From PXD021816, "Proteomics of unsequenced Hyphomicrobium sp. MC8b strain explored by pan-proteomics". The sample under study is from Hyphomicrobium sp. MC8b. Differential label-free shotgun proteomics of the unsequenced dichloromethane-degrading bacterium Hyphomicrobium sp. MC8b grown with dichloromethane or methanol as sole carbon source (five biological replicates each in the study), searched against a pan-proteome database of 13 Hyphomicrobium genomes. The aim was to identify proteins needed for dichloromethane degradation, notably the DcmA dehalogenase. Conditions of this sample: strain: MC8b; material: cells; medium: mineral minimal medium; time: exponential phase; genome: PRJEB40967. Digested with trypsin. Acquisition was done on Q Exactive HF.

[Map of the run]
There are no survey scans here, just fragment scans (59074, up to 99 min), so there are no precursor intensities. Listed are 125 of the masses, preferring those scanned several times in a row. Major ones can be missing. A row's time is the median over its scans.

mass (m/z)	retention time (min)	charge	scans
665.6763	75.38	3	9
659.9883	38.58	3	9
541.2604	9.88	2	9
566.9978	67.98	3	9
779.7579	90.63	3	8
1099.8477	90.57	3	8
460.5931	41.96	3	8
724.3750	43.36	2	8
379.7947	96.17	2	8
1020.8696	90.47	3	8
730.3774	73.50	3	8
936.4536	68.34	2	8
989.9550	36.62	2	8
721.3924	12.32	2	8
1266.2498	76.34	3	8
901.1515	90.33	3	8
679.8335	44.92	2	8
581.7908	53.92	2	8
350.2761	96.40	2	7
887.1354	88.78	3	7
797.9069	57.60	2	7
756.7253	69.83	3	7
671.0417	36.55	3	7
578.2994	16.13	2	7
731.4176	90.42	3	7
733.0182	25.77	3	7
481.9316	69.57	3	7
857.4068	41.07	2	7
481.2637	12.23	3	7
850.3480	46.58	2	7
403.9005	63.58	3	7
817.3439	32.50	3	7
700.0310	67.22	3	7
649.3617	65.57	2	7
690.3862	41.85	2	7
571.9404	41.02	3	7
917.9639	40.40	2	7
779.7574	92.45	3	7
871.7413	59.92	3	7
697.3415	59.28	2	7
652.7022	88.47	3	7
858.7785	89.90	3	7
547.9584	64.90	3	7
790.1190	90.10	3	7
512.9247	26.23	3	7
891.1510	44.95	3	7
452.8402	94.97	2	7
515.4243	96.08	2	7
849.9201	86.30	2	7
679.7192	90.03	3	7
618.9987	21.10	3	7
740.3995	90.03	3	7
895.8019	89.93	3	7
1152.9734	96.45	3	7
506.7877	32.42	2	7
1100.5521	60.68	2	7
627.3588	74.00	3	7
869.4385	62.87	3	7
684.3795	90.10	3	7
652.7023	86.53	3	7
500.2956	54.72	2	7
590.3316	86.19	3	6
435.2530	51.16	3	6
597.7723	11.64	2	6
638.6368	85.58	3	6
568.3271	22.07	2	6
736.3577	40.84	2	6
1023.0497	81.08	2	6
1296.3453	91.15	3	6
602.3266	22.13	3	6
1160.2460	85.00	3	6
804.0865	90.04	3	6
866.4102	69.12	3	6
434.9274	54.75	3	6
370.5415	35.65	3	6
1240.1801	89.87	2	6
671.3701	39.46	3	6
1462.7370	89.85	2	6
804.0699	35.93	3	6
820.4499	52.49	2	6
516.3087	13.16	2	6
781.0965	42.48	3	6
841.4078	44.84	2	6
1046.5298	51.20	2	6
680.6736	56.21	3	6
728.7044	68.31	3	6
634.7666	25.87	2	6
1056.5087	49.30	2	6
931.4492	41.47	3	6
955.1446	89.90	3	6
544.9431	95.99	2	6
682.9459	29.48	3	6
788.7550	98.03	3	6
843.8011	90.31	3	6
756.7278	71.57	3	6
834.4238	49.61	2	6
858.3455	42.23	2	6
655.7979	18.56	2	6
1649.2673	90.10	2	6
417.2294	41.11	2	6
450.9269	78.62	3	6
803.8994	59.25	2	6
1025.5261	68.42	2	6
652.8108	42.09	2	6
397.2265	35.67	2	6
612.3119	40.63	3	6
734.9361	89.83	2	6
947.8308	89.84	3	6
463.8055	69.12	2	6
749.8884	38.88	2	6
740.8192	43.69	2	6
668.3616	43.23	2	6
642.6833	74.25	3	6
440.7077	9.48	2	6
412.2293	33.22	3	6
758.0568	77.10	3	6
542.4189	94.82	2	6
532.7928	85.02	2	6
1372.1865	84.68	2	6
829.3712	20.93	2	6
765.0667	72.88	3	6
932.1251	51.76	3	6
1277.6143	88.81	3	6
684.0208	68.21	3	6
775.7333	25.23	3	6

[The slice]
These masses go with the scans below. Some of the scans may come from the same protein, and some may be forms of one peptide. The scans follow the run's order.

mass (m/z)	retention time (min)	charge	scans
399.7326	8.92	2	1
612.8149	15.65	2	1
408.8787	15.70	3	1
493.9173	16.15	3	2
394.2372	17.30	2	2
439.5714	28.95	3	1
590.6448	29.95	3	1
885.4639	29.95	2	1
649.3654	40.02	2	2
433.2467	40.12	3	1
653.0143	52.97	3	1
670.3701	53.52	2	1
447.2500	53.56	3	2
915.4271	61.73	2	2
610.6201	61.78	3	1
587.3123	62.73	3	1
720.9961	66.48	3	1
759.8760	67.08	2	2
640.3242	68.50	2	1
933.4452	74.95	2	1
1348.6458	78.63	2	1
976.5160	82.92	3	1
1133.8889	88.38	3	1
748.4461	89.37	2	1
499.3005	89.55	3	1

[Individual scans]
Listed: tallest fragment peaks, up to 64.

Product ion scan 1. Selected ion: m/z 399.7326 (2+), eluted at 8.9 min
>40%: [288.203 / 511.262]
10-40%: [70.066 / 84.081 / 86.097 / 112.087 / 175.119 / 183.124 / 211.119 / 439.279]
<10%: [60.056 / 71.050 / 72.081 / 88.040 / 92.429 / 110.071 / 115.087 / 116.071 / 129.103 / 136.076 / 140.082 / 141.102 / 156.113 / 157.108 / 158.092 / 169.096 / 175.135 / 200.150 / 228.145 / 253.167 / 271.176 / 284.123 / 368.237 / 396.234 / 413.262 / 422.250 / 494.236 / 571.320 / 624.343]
Peaks accounted for: 288.20 -> y2, 511.26 -> b5, 70.07 -> immonium P, 175.12 -> y1, 86.10 -> immonium L/I, 112.09 -> immonium R-NH3, 211.12 -> b2-NH3, 494.24 -> b5-NH3, 158.09 -> y1-NH3, 157.11 -> y1-H2O, 284.12 -> PAD internal, 271.18 -> y2-NH3, 396.23 -> b4, 228.15 -> b2, 141.10 -> AP-CO internal, 169.10 -> AP internal, 200.15 -> a2, 368.24 -> a4, 571.32 -> y5, 624.34 -> b6, 88.04 -> immonium D
Peptide candidates:
* RAPADLR (prob. 0.98)

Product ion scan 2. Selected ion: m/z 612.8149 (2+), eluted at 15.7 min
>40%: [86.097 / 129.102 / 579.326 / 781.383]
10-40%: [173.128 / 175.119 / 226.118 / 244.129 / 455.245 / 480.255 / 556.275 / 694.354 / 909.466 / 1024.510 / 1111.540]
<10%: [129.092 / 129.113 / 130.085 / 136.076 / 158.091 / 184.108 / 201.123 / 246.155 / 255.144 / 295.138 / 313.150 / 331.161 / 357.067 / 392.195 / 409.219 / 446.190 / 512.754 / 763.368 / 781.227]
Peaks accounted for: 781.38 -> y7, 86.10 -> immonium L/I, 579.33 -> y5, 694.35 -> y6, 480.26 -> y4, 1111.54 -> y10, 175.12 -> y1, 1024.51 -> y9, 909.47 -> y8, 556.28 -> y10²⁺, 244.13 -> DK internal, 455.25 -> y8²⁺, 173.13 -> a2, 313.15 -> SDK-H2O internal, 763.37 -> y7-H2O, 136.08 -> immonium Y, 246.16 -> y2, 392.20 -> y3-NH3, 512.75 -> y9²⁺, 129.11 -> immonium R, 331.16 -> SDK internal, 409.22 -> y3, 201.12 -> b2, 158.09 -> y1-NH3, 446.19 -> DKSD internal
Peptide candidates:
* ISDKSDVAYAR (prob. 0.99)

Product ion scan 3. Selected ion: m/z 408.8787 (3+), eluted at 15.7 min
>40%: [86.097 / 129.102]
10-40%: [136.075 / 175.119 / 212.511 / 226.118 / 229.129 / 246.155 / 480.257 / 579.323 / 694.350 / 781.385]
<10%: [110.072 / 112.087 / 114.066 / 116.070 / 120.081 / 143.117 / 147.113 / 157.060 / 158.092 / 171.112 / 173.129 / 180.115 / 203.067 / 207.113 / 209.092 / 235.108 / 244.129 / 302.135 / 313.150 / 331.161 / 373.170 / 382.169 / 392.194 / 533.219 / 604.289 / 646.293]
The same neutral mass as scan 2, at another charge and at about the same time. Shared peaks include that scan's y1, y2, y4, y5, y6 and y7.
Peaks accounted for: 86.10 -> immonium L/I, 781.39 -> y7, 175.12 -> y1, 480.26 -> y4, 579.32 -> y5, 136.08 -> immonium Y, 694.35 -> y6, 229.13 -> y2-NH3, 246.16 -> y2, 158.09 -> y1-NH3, 207.11 -> AY-CO internal, 235.11 -> AY internal, 143.12 -> VA-CO internal, 392.19 -> y3-NH3, 302.14 -> SDV internal, 331.16 -> SDK internal, 173.13 -> a2, 244.13 -> DK internal, 373.17 -> SDVA internal, 171.11 -> VA internal, 313.15 -> SDK-H2O internal, 112.09 -> immonium R-NH3, 646.29 -> b6, 203.07 -> SD internal
Peptide candidates:
* ISDKSDVAYAR (prob. 0.99)

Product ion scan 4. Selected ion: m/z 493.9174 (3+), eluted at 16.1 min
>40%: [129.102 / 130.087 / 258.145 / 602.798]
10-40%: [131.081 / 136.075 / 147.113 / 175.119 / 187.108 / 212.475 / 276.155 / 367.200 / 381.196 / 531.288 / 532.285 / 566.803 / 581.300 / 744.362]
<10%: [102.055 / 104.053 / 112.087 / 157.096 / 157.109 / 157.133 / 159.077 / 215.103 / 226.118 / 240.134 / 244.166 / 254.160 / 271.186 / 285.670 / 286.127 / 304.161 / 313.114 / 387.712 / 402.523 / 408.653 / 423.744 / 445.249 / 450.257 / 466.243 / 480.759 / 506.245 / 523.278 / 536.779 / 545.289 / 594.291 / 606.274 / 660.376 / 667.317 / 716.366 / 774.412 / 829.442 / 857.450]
Peaks accounted for: 129.10 -> y1-H2O, 602.80 -> b11²⁺, 258.15 -> y2-H2O, 130.09 -> y1-NH3, 147.11 -> y1, 744.36 -> b6-NH3, 136.08 -> immonium Y, 581.30 -> b5-NH3, 381.20 -> b6²⁺, 131.08 -> GT-CO internal, 276.16 -> y2, 102.06 -> immonium E, 157.11 -> b2²⁺, 450.26 -> b4-NH3, 112.09 -> immonium R-NH3, 159.08 -> GT internal, 545.29 -> b10²⁺, 667.32 -> b12²⁺, 466.24 -> b8²⁺, 594.29 -> b11-NH3²⁺, 857.45 -> b7-NH3, 606.27 -> y6, 254.16 -> RP internal, 104.05 -> immonium M, 536.78 -> b10-NH3²⁺
Peptide candidates:
* RRPGMYIGGTDEK (prob. 0.98)

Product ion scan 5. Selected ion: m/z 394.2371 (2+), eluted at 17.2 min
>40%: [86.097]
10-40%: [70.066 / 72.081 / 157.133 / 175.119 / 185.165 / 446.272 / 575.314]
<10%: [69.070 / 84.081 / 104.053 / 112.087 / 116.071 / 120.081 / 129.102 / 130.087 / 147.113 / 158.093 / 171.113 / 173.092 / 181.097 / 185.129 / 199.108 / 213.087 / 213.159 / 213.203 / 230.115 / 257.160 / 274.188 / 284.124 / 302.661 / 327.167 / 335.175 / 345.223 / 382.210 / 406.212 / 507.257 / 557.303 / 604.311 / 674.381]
Peaks accounted for: 86.10 -> immonium L/I, 185.17 -> a2, 575.31 -> y5, 72.08 -> immonium V, 175.12 -> y1, 446.27 -> y4, 674.38 -> y6, 257.16 -> y2-NH3, 158.09 -> y1-NH3, 171.11 -> AV internal, 213.16 -> b2, 557.30 -> y5-H2O, 112.09 -> immonium R-NH3, 345.22 -> y3, 173.09 -> TA internal, 274.19 -> y2
Peptide candidates:
* IVETAVR (prob. 0.99)

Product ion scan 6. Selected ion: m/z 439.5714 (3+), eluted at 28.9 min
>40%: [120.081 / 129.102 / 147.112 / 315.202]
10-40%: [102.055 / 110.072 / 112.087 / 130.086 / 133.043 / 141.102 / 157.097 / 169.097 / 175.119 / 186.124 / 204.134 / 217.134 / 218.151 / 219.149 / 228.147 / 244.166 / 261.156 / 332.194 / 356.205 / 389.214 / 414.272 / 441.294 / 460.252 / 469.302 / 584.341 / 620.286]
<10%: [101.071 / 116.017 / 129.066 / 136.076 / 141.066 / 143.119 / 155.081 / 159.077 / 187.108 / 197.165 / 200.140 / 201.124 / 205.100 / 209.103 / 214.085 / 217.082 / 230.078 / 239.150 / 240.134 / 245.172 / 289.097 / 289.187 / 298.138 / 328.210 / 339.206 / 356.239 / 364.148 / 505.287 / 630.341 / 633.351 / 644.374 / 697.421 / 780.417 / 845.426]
Peaks accounted for: 120.08 -> b2-H2O²⁺, 129.10 -> y1-H2O, 147.11 -> y1, 261.16 -> y3, 389.21 -> y5, 133.04 -> immonium C(cam), 130.09 -> y1-NH3, 460.25 -> y6, 584.34 -> b5, 204.13 -> y2, 186.12 -> y2-H2O, 620.29 -> y7, 332.19 -> y4, 101.07 -> immonium Q, 240.13 -> b2-NH3, 289.10 -> C[Carbamidomethyl]AG internal, 187.11 -> y2-NH3, 697.42 -> b6, 239.15 -> b2-H2O, 339.21 -> b3-NH3
Peptide candidates:
* KQVLDLC[Carbamidomethyl]AGAGGK (prob. 0.99)

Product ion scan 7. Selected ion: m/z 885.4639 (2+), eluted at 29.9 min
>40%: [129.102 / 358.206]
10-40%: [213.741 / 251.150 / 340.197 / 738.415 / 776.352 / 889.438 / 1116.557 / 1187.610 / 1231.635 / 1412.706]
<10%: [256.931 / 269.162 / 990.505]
Peaks accounted for: 129.10 -> y1-H2O, 358.21 -> b4, 1412.71 -> y13, 340.20 -> b4-H2O, 776.35 -> y6, 889.44 -> y7, 1187.61 -> y11, 251.15 -> IH internal, 1116.56 -> y10, 269.16 -> b3-H2O
Peptide candidates:
* GTKAPQAAGVIHTDFEK (prob. 0.90)

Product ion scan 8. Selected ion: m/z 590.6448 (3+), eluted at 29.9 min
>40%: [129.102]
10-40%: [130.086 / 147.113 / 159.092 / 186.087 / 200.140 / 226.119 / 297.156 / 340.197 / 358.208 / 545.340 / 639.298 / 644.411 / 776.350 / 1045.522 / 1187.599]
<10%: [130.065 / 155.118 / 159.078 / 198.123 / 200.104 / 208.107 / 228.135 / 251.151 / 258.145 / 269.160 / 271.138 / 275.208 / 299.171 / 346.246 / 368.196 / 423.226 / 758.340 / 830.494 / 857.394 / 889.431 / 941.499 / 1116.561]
Same neutral mass as scan 7, at another charge and at about the same time. Recurring here: that scan's b4, y6, y7, y10 and y11.
Peaks accounted for: 129.10 -> y1-H2O, 776.35 -> y6, 358.21 -> b4, 639.30 -> y5, 1187.60 -> y11, 340.20 -> b4-H2O, 147.11 -> y1, 297.16 -> APQ internal, 130.09 -> y1-NH3, 1045.52 -> y9, 299.17 -> AAGV internal, 423.23 -> y3, 269.16 -> b3-H2O, 159.08 -> b2, 1116.56 -> y10, 200.10 -> AAG internal, 758.34 -> y6-H2O, 889.43 -> y7, 258.15 -> y2-H2O, 271.14 -> QAA internal, 228.14 -> b5²⁺
Peptide candidates:
* GTKAPQAAGVIHTDFEK (prob. 0.99)

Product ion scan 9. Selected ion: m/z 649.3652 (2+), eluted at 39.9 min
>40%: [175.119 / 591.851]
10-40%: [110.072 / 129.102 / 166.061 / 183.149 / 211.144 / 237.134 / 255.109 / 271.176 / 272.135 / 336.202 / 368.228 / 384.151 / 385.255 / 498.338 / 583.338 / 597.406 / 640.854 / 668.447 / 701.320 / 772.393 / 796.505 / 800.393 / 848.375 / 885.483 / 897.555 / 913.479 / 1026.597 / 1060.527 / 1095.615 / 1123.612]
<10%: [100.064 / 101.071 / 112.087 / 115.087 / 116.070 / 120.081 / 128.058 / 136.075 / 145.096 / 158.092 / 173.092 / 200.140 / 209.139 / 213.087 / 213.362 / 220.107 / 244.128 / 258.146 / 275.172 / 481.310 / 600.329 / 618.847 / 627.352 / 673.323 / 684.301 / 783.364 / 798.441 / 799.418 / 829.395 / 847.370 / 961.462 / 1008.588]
Peaks accounted for: 175.12 -> y1, 591.85 -> y10²⁺, 368.23 -> y3-NH3, 913.48 -> b8, 255.11 -> b2-NH3, 1026.60 -> y9, 385.26 -> y3, 897.56 -> y8, 800.39 -> b7, 1095.62 -> a10, 668.45 -> y6, 885.48 -> a8, 183.15 -> LP-CO internal, 640.85 -> parent-NH3²⁺, 498.34 -> y4, 701.32 -> b6, 772.39 -> a7, 211.14 -> LP internal, 796.51 -> y7, 597.41 -> y5, 271.18 -> y2-NH3, 272.14 -> b2, 1123.61 -> b10, 384.15 -> b3-NH3, 583.34 -> y10-NH3²⁺, 101.07 -> immonium Q, 112.09 -> immonium R-NH3, 158.09 -> y1-NH3, 1008.59 -> y9-H2O, 481.31 -> y4-NH3, 673.32 -> a6, 783.36 -> b7-NH3, 684.30 -> b6-NH3
Peptide candidates:
* DRETQAVLPLR (prob. 0.99)

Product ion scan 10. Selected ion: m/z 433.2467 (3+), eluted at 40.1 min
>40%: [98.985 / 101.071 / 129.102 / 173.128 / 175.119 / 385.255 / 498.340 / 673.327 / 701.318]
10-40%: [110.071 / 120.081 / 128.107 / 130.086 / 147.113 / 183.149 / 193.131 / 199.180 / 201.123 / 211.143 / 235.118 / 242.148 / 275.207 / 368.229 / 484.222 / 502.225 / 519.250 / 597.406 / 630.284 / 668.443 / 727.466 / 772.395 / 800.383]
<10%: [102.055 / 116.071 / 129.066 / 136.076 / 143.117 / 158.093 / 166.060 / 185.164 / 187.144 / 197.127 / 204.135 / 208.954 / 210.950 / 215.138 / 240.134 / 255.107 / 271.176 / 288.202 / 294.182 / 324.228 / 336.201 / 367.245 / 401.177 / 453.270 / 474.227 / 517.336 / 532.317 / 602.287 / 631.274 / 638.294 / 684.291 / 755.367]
The same neutral mass as scan 9, in a different charge state and at about the same time. Shared peaks include that scan's b6, b7, y1, y3, y4, y5 and y6.
Peaks accounted for: 385.26 -> y3, 175.12 -> y1, 498.34 -> y4, 673.33 -> a6, 701.32 -> b6, 101.07 -> immonium Q, 368.23 -> y3-NH3, 630.28 -> b5, 597.41 -> y5, 193.13 -> y3²⁺, 668.44 -> y6, 772.40 -> a7, 502.23 -> b4, 800.38 -> b7, 271.18 -> y2-NH3, 324.23 -> LPL internal, 158.09 -> y1-NH3, 102.06 -> immonium E, 602.29 -> a5, 288.20 -> y2, 255.11 -> b2-NH3, 684.29 -> b6-NH3, 367.25 -> y3-H2O, 401.18 -> b3, 474.23 -> a4
Peptide candidates:
* DRETQAVLPLR (prob. 0.99)

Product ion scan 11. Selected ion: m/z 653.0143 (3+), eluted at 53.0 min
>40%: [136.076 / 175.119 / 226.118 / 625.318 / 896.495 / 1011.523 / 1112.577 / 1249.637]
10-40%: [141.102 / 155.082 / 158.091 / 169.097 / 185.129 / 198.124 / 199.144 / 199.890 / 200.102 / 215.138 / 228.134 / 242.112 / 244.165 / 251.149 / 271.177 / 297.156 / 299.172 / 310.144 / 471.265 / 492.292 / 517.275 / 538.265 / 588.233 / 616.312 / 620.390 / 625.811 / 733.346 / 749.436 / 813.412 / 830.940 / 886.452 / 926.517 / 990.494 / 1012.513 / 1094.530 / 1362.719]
Peaks accounted for: 1112.58 -> y9, 175.12 -> y1, 1249.64 -> y10, 896.50 -> y7, 226.12 -> PQ internal, 625.32 -> y10²⁺, 1011.52 -> y8, 616.31 -> y10-H2O²⁺, 141.10 -> a2, 200.10 -> QA internal, 297.16 -> b3, 620.39 -> y5, 299.17 -> AAGV internal, 169.10 -> b2, 492.29 -> y4, 830.94 -> y15²⁺, 198.12 -> PQ-CO internal, 886.45 -> y16-NH3²⁺, 749.44 -> y6, 251.15 -> IH internal, 1362.72 -> y11, 228.13 -> AGV internal, 271.18 -> y2-NH3, 158.09 -> y1-NH3
Peptide candidates:
* APQAAGVIHTDFEKGFIR (prob. 0.99)

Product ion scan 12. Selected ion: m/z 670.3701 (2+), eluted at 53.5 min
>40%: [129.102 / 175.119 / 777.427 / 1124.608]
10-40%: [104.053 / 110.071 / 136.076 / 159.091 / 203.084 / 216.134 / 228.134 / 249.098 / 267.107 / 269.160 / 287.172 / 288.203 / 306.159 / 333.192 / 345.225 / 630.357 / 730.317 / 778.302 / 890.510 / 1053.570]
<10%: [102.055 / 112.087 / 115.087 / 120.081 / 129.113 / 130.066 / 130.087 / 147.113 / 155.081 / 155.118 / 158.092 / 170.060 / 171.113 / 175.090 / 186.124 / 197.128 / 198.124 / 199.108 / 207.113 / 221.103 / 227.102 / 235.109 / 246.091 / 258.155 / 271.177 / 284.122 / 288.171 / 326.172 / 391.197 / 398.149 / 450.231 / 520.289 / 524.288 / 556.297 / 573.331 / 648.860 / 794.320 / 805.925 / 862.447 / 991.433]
Peaks accounted for: 777.43 -> y7, 175.12 -> y1, 1124.61 -> y10, 1053.57 -> y9, 890.51 -> y8, 216.13 -> b2, 630.36 -> y6, 288.20 -> y2, 287.17 -> b3, 269.16 -> b3-H2O, 136.08 -> immonium Y, 235.11 -> AY internal, 199.11 -> b2-NH3, 158.09 -> y1-NH3, 198.12 -> b2-H2O, 102.06 -> immonium E, 450.23 -> b4, 120.08 -> immonium F, 207.11 -> AY-CO internal, 129.11 -> immonium R, 573.33 -> y5, 112.09 -> immonium R-NH3, 271.18 -> y2-NH3
Peptide candidates:
* SKAYLFGGVEIR (prob. 0.99)

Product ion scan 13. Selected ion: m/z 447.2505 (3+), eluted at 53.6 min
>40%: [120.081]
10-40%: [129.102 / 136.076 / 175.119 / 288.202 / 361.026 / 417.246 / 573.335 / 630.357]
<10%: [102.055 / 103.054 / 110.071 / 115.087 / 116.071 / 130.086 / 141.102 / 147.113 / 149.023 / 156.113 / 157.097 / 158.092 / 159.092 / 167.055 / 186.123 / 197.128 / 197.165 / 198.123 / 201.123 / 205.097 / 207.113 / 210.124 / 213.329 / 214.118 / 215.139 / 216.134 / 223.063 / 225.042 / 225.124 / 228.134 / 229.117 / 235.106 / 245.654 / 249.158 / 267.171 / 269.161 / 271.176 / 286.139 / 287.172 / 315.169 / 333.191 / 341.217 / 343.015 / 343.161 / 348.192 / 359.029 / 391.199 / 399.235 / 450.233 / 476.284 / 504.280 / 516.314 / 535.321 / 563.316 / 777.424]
The same neutral mass as scan 12, in a different charge state and at about the same time. Recurring here: scan 12's b2, b3, b4, y1, y2, y5, y6 and y7.
Peaks accounted for: 120.08 -> immonium F, 630.36 -> y6, 288.20 -> y2, 175.12 -> y1, 417.25 -> y3, 129.10 -> GV-CO internal, 136.08 -> immonium Y, 573.34 -> y5, 158.09 -> y1-NH3, 271.18 -> y2-NH3, 563.32 -> b5, 235.11 -> AY internal, 201.12 -> VE-CO internal, 207.11 -> AY-CO internal, 516.31 -> y4, 777.42 -> y7, 214.12 -> GGV internal, 216.13 -> b2, 450.23 -> b4, 348.19 -> AYL internal, 476.28 -> KAYL internal, 157.10 -> GV internal, 269.16 -> b3-H2O, 343.16 -> GGVE internal, 399.24 -> y3-H2O, 535.32 -> a5, 287.17 -> b3, 102.06 -> immonium E, 205.10 -> FG internal, 286.14 -> GVE internal, 229.12 -> VE internal, 198.12 -> b2-H2O
Peptide candidates:
* SKAYLFGGVEIR (prob. 0.99)

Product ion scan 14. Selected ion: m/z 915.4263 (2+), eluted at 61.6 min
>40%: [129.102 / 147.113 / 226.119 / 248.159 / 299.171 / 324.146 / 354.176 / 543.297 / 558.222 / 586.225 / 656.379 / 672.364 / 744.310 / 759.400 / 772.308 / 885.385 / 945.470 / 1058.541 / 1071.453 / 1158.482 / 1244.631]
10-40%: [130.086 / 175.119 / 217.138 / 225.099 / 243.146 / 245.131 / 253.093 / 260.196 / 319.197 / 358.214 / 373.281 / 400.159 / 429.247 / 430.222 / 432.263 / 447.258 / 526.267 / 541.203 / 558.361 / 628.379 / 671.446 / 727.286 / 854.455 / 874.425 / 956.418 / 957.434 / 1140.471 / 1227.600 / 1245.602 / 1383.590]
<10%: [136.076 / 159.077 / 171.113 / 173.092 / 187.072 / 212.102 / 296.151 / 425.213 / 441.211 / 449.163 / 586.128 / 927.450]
Peaks accounted for: 586.23 -> b5, 772.31 -> b6, 1058.54 -> y10, 759.40 -> y7, 672.36 -> y6, 129.10 -> y1-H2O, 945.47 -> y9, 1071.45 -> b9, 885.39 -> b7, 354.18 -> PQQ internal, 147.11 -> y1, 248.16 -> y2, 744.31 -> a6, 1158.48 -> b10, 1244.63 -> y11, 226.12 -> PQ internal, 324.15 -> HW internal, 956.42 -> b8, 1140.47 -> b10-H2O, 430.22 -> y4-NH3, 319.20 -> y3, 253.09 -> DH internal, 447.26 -> y4, 130.09 -> y1-NH3, 874.43 -> y8, 1383.59 -> b12, 400.16 -> FDH internal, 429.25 -> y4-H2O, 1227.60 -> y11-NH3, 225.10 -> DH-CO internal, 927.45 -> y9-H2O, 296.15 -> HW-CO internal, 187.07 -> b2, 441.21 -> SPQQ internal, 425.21 -> PQQA internal, 159.08 -> a2, 449.16 -> b4, 173.09 -> AT internal
Peptide candidates:
* DAFDHWLADSPQQATK (prob. 0.99)

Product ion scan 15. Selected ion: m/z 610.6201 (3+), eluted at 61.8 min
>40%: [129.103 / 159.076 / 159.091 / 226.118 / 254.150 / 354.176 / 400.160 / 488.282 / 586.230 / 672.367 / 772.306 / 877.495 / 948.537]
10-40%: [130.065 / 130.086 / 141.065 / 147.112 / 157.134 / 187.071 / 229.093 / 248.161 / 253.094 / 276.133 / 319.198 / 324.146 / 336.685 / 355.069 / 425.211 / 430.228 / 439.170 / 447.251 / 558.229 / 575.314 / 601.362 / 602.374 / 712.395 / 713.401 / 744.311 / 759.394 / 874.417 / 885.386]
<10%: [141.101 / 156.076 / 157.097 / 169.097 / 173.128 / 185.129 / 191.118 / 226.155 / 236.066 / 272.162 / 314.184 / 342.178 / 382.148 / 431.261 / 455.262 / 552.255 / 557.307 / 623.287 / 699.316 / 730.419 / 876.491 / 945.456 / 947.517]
The same neutral mass as scan 14, in a different charge state and at about the same time. The peaks in common include scan 14's y1, y2, y3, y4, y6, y7, y8 and y9.
Peaks accounted for: 159.08 -> a2, 672.37 -> y6, 129.10 -> y1-H2O, 586.23 -> b5, 772.31 -> b6, 400.16 -> FDH internal, 354.18 -> PQQ internal, 159.09 -> immonium W, 147.11 -> y1, 187.07 -> b2, 885.39 -> b7, 558.23 -> a5, 430.23 -> y4-NH3, 447.25 -> y4, 744.31 -> a6, 336.69 -> y6²⁺, 130.09 -> y1-NH3, 759.39 -> y7, 439.17 -> DHW internal, 575.31 -> y5, 319.20 -> y3, 425.21 -> PQQA internal, 248.16 -> y2, 874.42 -> y8, 945.46 -> y9, 557.31 -> y5-H2O, 552.26 -> DHWL internal
Peptide candidates:
* DAFDHWLADSPQQATK (prob. 0.99)

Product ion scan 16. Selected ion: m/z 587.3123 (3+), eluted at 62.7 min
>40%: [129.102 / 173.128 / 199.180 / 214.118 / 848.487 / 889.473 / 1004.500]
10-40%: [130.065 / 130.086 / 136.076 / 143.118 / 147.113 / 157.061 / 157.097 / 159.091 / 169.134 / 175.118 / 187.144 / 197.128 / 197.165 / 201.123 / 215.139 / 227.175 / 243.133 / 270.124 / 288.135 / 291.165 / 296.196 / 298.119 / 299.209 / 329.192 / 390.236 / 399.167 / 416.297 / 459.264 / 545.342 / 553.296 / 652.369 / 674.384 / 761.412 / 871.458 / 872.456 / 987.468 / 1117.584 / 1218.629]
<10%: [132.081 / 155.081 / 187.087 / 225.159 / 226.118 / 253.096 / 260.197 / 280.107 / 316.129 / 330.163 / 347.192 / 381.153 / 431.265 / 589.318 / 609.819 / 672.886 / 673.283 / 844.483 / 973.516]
Peaks accounted for: 199.18 -> a2, 1004.50 -> y8, 129.10 -> y1-H2O, 889.47 -> y7, 159.09 -> immonium W, 227.18 -> b2, 761.41 -> y6, 1218.63 -> y10, 1117.58 -> y9, 545.34 -> y4, 147.11 -> y1, 987.47 -> y8-NH3, 416.30 -> y3, 674.38 -> y5, 130.09 -> y1-NH3, 871.46 -> b7, 609.82 -> y10²⁺, 260.20 -> y2, 330.16 -> TID internal
Peptide candidates:
* LLEWTIDQSEERLK (prob. 0.99)
Looks chimeric with: GVGLPVVYVGSK [z=2] - 157.10 -> b2, 214.12 -> b3, 291.17 -> y3, 390.24 -> y4, 553.30 -> y5, 652.37 -> y6, 848.49 -> y8

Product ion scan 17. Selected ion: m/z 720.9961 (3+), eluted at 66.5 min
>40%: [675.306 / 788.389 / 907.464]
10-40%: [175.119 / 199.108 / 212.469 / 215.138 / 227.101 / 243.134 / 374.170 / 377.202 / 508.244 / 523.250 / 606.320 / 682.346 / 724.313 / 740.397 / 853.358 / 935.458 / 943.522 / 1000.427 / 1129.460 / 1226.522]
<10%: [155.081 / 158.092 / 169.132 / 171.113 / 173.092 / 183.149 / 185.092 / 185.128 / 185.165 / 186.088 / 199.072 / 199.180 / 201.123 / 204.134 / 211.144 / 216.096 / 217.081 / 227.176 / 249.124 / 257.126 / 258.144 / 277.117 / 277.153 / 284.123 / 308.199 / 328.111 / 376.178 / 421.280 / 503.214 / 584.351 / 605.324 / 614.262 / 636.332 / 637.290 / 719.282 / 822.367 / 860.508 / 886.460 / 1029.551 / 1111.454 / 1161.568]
Peaks accounted for: -
Peptide candidates: not identified

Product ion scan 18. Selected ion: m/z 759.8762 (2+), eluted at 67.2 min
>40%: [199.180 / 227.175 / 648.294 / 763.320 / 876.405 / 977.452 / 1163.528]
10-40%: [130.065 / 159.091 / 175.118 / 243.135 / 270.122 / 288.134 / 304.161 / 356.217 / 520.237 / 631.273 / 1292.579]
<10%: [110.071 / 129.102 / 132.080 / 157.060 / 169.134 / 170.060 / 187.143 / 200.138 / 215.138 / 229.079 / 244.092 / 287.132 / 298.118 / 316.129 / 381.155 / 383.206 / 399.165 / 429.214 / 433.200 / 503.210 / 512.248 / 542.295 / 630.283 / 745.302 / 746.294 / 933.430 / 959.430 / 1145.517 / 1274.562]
Relative to scan 16, the neutral mass is about 241.18 Da lighter. Recurring here: scan 16's b2. Moved by the same mass: scan 16's y3 to 175.12 (y1 here), y4 to 304.16 (y2 here), y5 to 433.20 (y3 here), y6 to 520.24 (y4 here), y7 to 648.29 (y5 here).
Peaks accounted for: 199.18 -> a2, 977.45 -> y8, 227.18 -> b2, 648.29 -> y5, 763.32 -> y6, 1163.53 -> y9, 876.41 -> y7, 1292.58 -> y10, 175.12 -> y1, 304.16 -> y2, 159.09 -> immonium W, 356.22 -> b3, 520.24 -> y4, 631.27 -> y5-NH3, 243.14 -> LE internal, 288.13 -> WT internal, 270.12 -> WT-H2O internal, 1274.56 -> y10-H2O, 630.28 -> y5-H2O, 215.14 -> TI internal, 187.14 -> TI-CO internal, 298.12 -> EW-H2O internal, 1145.52 -> y9-H2O, 316.13 -> EW internal, 433.20 -> y3, 503.21 -> y4-NH3, 287.13 -> y2-NH3, 244.09 -> DQ internal, 746.29 -> y6-NH3, 429.21 -> LEW internal, 542.30 -> b4
Peptide candidates:
* LLEWTIDQSEER (prob. 0.99)

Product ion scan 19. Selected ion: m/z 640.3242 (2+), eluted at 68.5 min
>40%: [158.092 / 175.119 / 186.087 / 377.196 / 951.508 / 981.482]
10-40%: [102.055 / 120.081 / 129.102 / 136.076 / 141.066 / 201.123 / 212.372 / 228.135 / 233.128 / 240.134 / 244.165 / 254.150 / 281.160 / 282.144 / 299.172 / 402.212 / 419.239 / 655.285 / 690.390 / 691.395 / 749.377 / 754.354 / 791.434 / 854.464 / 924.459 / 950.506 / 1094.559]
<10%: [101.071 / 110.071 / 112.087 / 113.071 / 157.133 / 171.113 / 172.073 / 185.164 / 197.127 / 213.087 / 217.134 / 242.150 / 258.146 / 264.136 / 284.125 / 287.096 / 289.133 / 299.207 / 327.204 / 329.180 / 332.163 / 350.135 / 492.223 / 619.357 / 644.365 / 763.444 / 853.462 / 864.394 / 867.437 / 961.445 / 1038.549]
Peaks accounted for: 158.09 -> a2, 981.48 -> y9, 186.09 -> b2, 175.12 -> y1, 299.17 -> b3, 924.46 -> y8, 228.14 -> IGG internal, 1094.56 -> y10, 282.14 -> b3-NH3, 136.08 -> immonium Y, 281.16 -> b3-H2O, 350.14 -> YDA internal, 867.44 -> y7, 171.11 -> IG internal, 242.15 -> AIG internal, 112.09 -> immonium R-NH3
Peptide candidates:
* NAIGGMVYDALR (prob. 0.50)
* other (prob. 0.50)

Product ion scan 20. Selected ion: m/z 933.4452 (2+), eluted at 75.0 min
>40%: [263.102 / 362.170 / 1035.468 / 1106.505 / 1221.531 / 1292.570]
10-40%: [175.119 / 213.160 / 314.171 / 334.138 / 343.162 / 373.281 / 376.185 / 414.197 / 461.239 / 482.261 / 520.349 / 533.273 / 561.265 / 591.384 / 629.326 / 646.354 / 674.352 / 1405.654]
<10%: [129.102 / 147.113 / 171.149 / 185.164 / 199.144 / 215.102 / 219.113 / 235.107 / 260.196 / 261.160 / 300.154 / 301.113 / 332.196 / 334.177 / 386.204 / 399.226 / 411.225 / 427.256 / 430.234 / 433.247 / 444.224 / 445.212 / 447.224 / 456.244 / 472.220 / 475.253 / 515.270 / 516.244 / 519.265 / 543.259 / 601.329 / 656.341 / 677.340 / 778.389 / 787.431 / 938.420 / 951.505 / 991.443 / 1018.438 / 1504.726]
Peaks accounted for: 1035.47 -> y9, 1106.51 -> y10, 362.17 -> b3, 1292.57 -> y12, 263.10 -> b2, 1221.53 -> y11, 1405.65 -> y13, 314.17 -> DVV internal, 213.16 -> VL internal, 175.12 -> y1, 461.24 -> b4, 185.16 -> VL-CO internal, 1018.44 -> y9-NH3, 778.39 -> y7, 171.15 -> VV-CO internal, 215.10 -> DV internal, 300.15 -> LAD internal, 334.18 -> a3, 677.34 -> y6, 399.23 -> VLAD internal, 199.14 -> VV internal, 235.11 -> a2, 938.42 -> y8, 1504.73 -> y14, 519.27 -> y4, 433.25 -> a4, 427.26 -> DVVL internal
Peptide candidates:
* FDVVLADAPC[Carbamidomethyl]TGTGTWR (prob. 0.99)

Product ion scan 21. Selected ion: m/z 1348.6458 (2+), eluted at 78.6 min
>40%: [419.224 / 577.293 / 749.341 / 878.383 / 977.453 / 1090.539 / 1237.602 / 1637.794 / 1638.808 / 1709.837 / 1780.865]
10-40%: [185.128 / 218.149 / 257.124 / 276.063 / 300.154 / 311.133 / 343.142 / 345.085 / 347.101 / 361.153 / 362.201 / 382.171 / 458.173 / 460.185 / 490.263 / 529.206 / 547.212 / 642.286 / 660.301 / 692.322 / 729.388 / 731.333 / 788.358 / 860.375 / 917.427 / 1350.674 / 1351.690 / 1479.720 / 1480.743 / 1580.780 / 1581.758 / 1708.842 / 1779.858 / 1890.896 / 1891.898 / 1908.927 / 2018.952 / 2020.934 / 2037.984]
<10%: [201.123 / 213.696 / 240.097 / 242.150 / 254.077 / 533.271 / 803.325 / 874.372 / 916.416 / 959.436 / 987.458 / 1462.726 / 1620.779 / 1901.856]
Peaks accounted for: 977.45 -> y11, 749.34 -> y9, 878.38 -> y10, 577.29 -> y7, 1709.84 -> y18+i, 1237.60 -> y13, 1638.81 -> y17+i, 1637.79 -> y17, 419.22 -> y5, 1090.54 -> y12, 1780.87 -> y19+i, 1708.84 -> y18, 1350.67 -> y14, 1779.86 -> y19, 490.26 -> y6, 547.21 -> b5, 343.14 -> C[Carbamidomethyl]SI-H2O internal, 529.21 -> b5-H2O, 1891.90 -> y20-NH3+i, 300.15 -> b3, 660.30 -> b6, 860.38 -> y10-H2O, 788.36 -> b7, 692.32 -> y8, 1479.72 -> y15, 1890.90 -> y20-NH3, 642.29 -> b6-H2O, 361.15 -> C[Carbamidomethyl]SI internal, 276.06 -> DC[Carbamidomethyl] internal, 2018.95 -> y21-NH3, 347.10 -> ADC[Carbamidomethyl] internal, 257.12 -> QQ internal, 460.19 -> b4, 1580.78 -> y16, 185.13 -> b2, 362.20 -> y4, 731.33 -> y9-H2O, 218.15 -> y2, 917.43 -> b8+i, 242.15 -> IQ internal, 1620.78 -> y17-NH3, 987.46 -> b9, 959.44 -> y11-H2O, 201.12 -> y2-NH3, 916.42 -> b8
Peptide candidates:
* LADC[Carbamidomethyl]SIQQAAGTEIFIVEGDSAGGSAK selected as M+1 (prob. 0.99)

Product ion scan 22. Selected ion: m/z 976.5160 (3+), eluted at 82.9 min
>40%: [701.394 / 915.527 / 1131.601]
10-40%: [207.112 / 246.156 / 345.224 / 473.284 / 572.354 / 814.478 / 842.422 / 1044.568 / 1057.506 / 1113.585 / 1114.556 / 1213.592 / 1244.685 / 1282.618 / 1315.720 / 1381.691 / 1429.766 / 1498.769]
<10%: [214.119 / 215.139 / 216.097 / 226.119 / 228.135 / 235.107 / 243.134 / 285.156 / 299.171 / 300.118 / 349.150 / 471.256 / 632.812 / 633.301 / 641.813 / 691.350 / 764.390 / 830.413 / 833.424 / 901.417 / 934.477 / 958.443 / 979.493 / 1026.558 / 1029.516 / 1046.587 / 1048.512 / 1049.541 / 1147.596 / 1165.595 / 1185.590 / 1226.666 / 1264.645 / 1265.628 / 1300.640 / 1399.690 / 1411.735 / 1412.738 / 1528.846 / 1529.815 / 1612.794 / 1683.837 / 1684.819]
Peaks accounted for: 1131.60 -> y10, 915.53 -> y8, 701.39 -> y6, 1244.69 -> y11, 1044.57 -> y9, 814.48 -> y7, 572.35 -> y5, 1429.77 -> y13, 473.28 -> y4, 1057.51 -> b11, 1213.59 -> b13, 1282.62 -> b14-H2O, 207.11 -> a2, 1315.72 -> y12, 1113.59 -> y10-H2O, 842.42 -> b18²⁺, 246.16 -> y2, 1381.69 -> b15-H2O, 345.22 -> y3, 1498.77 -> b16, 1399.69 -> b15, 901.42 -> b9, 214.12 -> VN internal, 285.16 -> VNA internal, 1300.64 -> b14, 641.81 -> b14-H2O²⁺, 235.11 -> b2, 1528.85 -> y14, 958.44 -> b10, 299.17 -> NAL internal, 1026.56 -> y9-H2O, 216.10 -> NT internal, 1612.79 -> b17, 349.15 -> b3, 1683.84 -> b18, 1412.74 -> y13-NH3, 833.42 -> b18-H2O²⁺, 691.35 -> b15-H2O²⁺, 1226.67 -> y11-H2O, 1029.52 -> a11, 228.14 -> VQ internal, 215.14 -> TL internal, 243.13 -> LE internal
Peptide candidates:
* AYNTSGGLHGVGVSVVNALSETLEVQVAR (prob. 0.99)

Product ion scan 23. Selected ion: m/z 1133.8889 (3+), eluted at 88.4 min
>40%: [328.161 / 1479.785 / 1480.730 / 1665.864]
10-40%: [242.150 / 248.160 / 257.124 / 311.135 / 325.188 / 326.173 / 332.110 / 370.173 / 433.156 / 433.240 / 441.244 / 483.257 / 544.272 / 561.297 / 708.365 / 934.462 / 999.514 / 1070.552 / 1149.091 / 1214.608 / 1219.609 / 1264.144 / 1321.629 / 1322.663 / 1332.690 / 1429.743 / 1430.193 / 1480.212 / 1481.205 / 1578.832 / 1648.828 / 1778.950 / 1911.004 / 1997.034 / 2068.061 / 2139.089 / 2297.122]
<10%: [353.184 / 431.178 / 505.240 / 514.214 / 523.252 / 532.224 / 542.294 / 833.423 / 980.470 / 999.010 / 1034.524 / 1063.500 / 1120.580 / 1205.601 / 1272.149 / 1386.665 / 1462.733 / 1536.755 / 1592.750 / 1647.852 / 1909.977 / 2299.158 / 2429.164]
Peaks accounted for: 328.16 -> b3, 1479.79 -> y12, 1665.86 -> y14, 934.46 -> y8, 433.24 -> y4, 1149.09 -> y21²⁺, 1214.61 -> y22²⁺, 1997.03 -> y17, 1219.61 -> y10, 1778.95 -> y15, 1264.14 -> y23²⁺, 708.37 -> y6, 1480.21 -> y27²⁺, 311.14 -> b3-NH3, 1578.83 -> y13, 2068.06 -> y18, 257.12 -> QQ internal, 1332.69 -> y11, 242.15 -> QI internal, 248.16 -> y2, 441.24 -> b4, 332.11 -> SED internal, 2297.12 -> y21, 1321.63 -> y24²⁺, 2139.09 -> y19, 999.51 -> y17²⁺+i, 433.16 -> TSED internal, 1648.83 -> y14-NH3, 561.30 -> y5, 544.27 -> y5-NH3, 1909.98 -> y16, 523.25 -> y9-H2O²⁺, 833.42 -> y14²⁺, 1034.52 -> y18²⁺, 1205.60 -> y22-H2O²⁺, 1120.58 -> y20²⁺, 431.18 -> SEDV internal, 999.01 -> y17²⁺, 1536.76 -> y28²⁺, 1647.85 -> y14-H2O, 1063.50 -> y9, 542.29 -> b5, 1462.73 -> y12-NH3
Peptide candidates:
* AQQITSEDVMGTAASMLSVFIREPEFQGQTK (prob. 0.99)

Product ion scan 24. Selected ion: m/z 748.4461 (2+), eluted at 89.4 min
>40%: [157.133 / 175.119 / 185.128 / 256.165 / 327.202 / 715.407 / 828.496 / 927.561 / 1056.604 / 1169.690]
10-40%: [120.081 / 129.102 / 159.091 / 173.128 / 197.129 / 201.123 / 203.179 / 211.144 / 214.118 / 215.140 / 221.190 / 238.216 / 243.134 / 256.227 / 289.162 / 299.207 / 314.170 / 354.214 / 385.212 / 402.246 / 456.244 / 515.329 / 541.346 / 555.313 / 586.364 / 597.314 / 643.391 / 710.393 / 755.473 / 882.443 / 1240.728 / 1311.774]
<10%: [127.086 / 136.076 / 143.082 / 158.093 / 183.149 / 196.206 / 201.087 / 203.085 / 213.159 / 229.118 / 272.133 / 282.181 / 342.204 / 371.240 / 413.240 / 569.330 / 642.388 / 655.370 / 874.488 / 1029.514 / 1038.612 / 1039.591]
Peaks accounted for: 1056.60 -> y9, 256.17 -> b3, 185.13 -> b2, 828.50 -> y7, 927.56 -> y8, 327.20 -> b4, 1169.69 -> y10, 715.41 -> y6, 157.13 -> a2, 175.12 -> y1, 586.36 -> y5, 299.21 -> a4, 214.12 -> AAA internal, 201.12 -> EV-CO internal, 1311.77 -> y12, 402.25 -> y3, 1240.73 -> y11, 314.17 -> AIE internal, 515.33 -> y4, 243.13 -> IE internal, 289.16 -> y2, 215.14 -> IE-CO internal, 569.33 -> b6, 229.12 -> EV internal, 272.13 -> y2-NH3, 413.24 -> AIEV internal, 158.09 -> y1-NH3, 213.16 -> VL internal, 143.08 -> AA internal, 342.20 -> IEV internal, 201.09 -> EA internal
Peptide candidates:
* IAAAIEVLEAILNR (prob. 0.99)

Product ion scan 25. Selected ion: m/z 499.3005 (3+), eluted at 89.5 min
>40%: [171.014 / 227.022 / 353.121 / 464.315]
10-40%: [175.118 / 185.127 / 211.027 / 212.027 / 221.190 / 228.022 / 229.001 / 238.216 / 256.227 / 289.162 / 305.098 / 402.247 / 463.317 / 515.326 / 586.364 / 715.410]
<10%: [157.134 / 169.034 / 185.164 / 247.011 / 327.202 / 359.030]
The same neutral mass as scan 24, in a different charge state and at about the same time. The peaks in common include scan 24's b2, b4, y1, y2, y3, y4, y5 and y6.
Peaks accounted for: 586.36 -> y5, 402.25 -> y3, 515.33 -> y4, 715.41 -> y6, 175.12 -> y1, 289.16 -> y2, 185.13 -> b2, 157.13 -> a2, 327.20 -> b4
Peptide candidates:
* IAAAIEVLEAILNR (prob. 0.99)

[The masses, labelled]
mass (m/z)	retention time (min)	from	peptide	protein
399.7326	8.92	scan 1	RAPADLR	16S rRNA (Cytosine967-C5)-methyltransferase (A0A1I7NJY6)
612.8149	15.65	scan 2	ISDKSDVAYAR	parE
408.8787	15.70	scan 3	ISDKSDVAYAR	parE
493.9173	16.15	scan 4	RRPGMYIGGTDEK	parE
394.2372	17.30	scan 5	IVETAVR	parE
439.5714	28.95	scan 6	KQVLDLC[Carbamidomethyl]AGAGGK	16S rRNA (Cytosine967-C5)-methyltransferase (A0A1I7NJY6)
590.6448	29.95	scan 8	GTKAPQAAGVIHTDFEK	ychF
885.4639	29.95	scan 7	GTKAPQAAGVIHTDFEK	ychF
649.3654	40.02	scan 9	DRETQAVLPLR	a variant or close relative of parE
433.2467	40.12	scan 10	DRETQAVLPLR	a variant or close relative of parE
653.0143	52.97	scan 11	APQAAGVIHTDFEKGFIR	ychF
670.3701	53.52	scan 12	SKAYLFGGVEIR	parE
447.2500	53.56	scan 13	SKAYLFGGVEIR	parE
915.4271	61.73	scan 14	DAFDHWLADSPQQATK	parE
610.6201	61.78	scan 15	DAFDHWLADSPQQATK	parE
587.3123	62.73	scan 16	LLEWTIDQSEERLK	parE
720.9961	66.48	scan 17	unknown	-
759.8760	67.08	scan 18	LLEWTIDQSEER	parE
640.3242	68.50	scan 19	NAIGGMVYDALR (uncertain)	16S rRNA (Cytosine967-C5)-methyltransferase (A0A1I7NJY6), if the peptide is right
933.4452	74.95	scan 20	FDVVLADAPC[Carbamidomethyl]TGTGTWR	16S rRNA (Cytosine967-C5)-methyltransferase (A0A1I7NJY6)
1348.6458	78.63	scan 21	LADC[Carbamidomethyl]SIQQAAGTEIFIVEGDSAGGSAK selected as M+1	parE
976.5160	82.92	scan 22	AYNTSGGLHGVGVSVVNALSETLEVQVAR	parE
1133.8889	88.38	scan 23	AQQITSEDVMGTAASMLSVFIREPEFQGQTK	a variant or close relative of parE
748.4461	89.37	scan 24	IAAAIEVLEAILNR	a variant or close relative of 16S rRNA (Cytosine967-C5)-methyltransferase (A0A1I7NJY6)
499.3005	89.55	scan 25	IAAAIEVLEAILNR	a variant or close relative of 16S rRNA (Cytosine967-C5)-methyltransferase (A0A1I7NJY6)

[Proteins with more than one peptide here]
- Scans 1, 6, 20, 24 and 25: 4 peptides of 16S rRNA (Cytosine967-C5)-methyltransferase (SAMN04488557_2445, A0A1I7NJY6, Hyphomicrobium facile) or of its close relatives. Scan 19 may belong here too.
- Scans 2, 3, 4, 5, 9, 10, 12, 13, 14, 15, 16, 18, 21, 22 and 23: 11 peptides of DNA topoisomerase 4 subunit B (parE, A0A1I7N0Q0, Hyphomicrobium facile) or of its close relatives.
- Scans 7, 8 and 11: 2 peptides of Ribosome-binding ATPase YchF (ychF, N0BFL8, Hyphomicrobium denitrificans). These scans cover residues 300-320 of its 365 residues.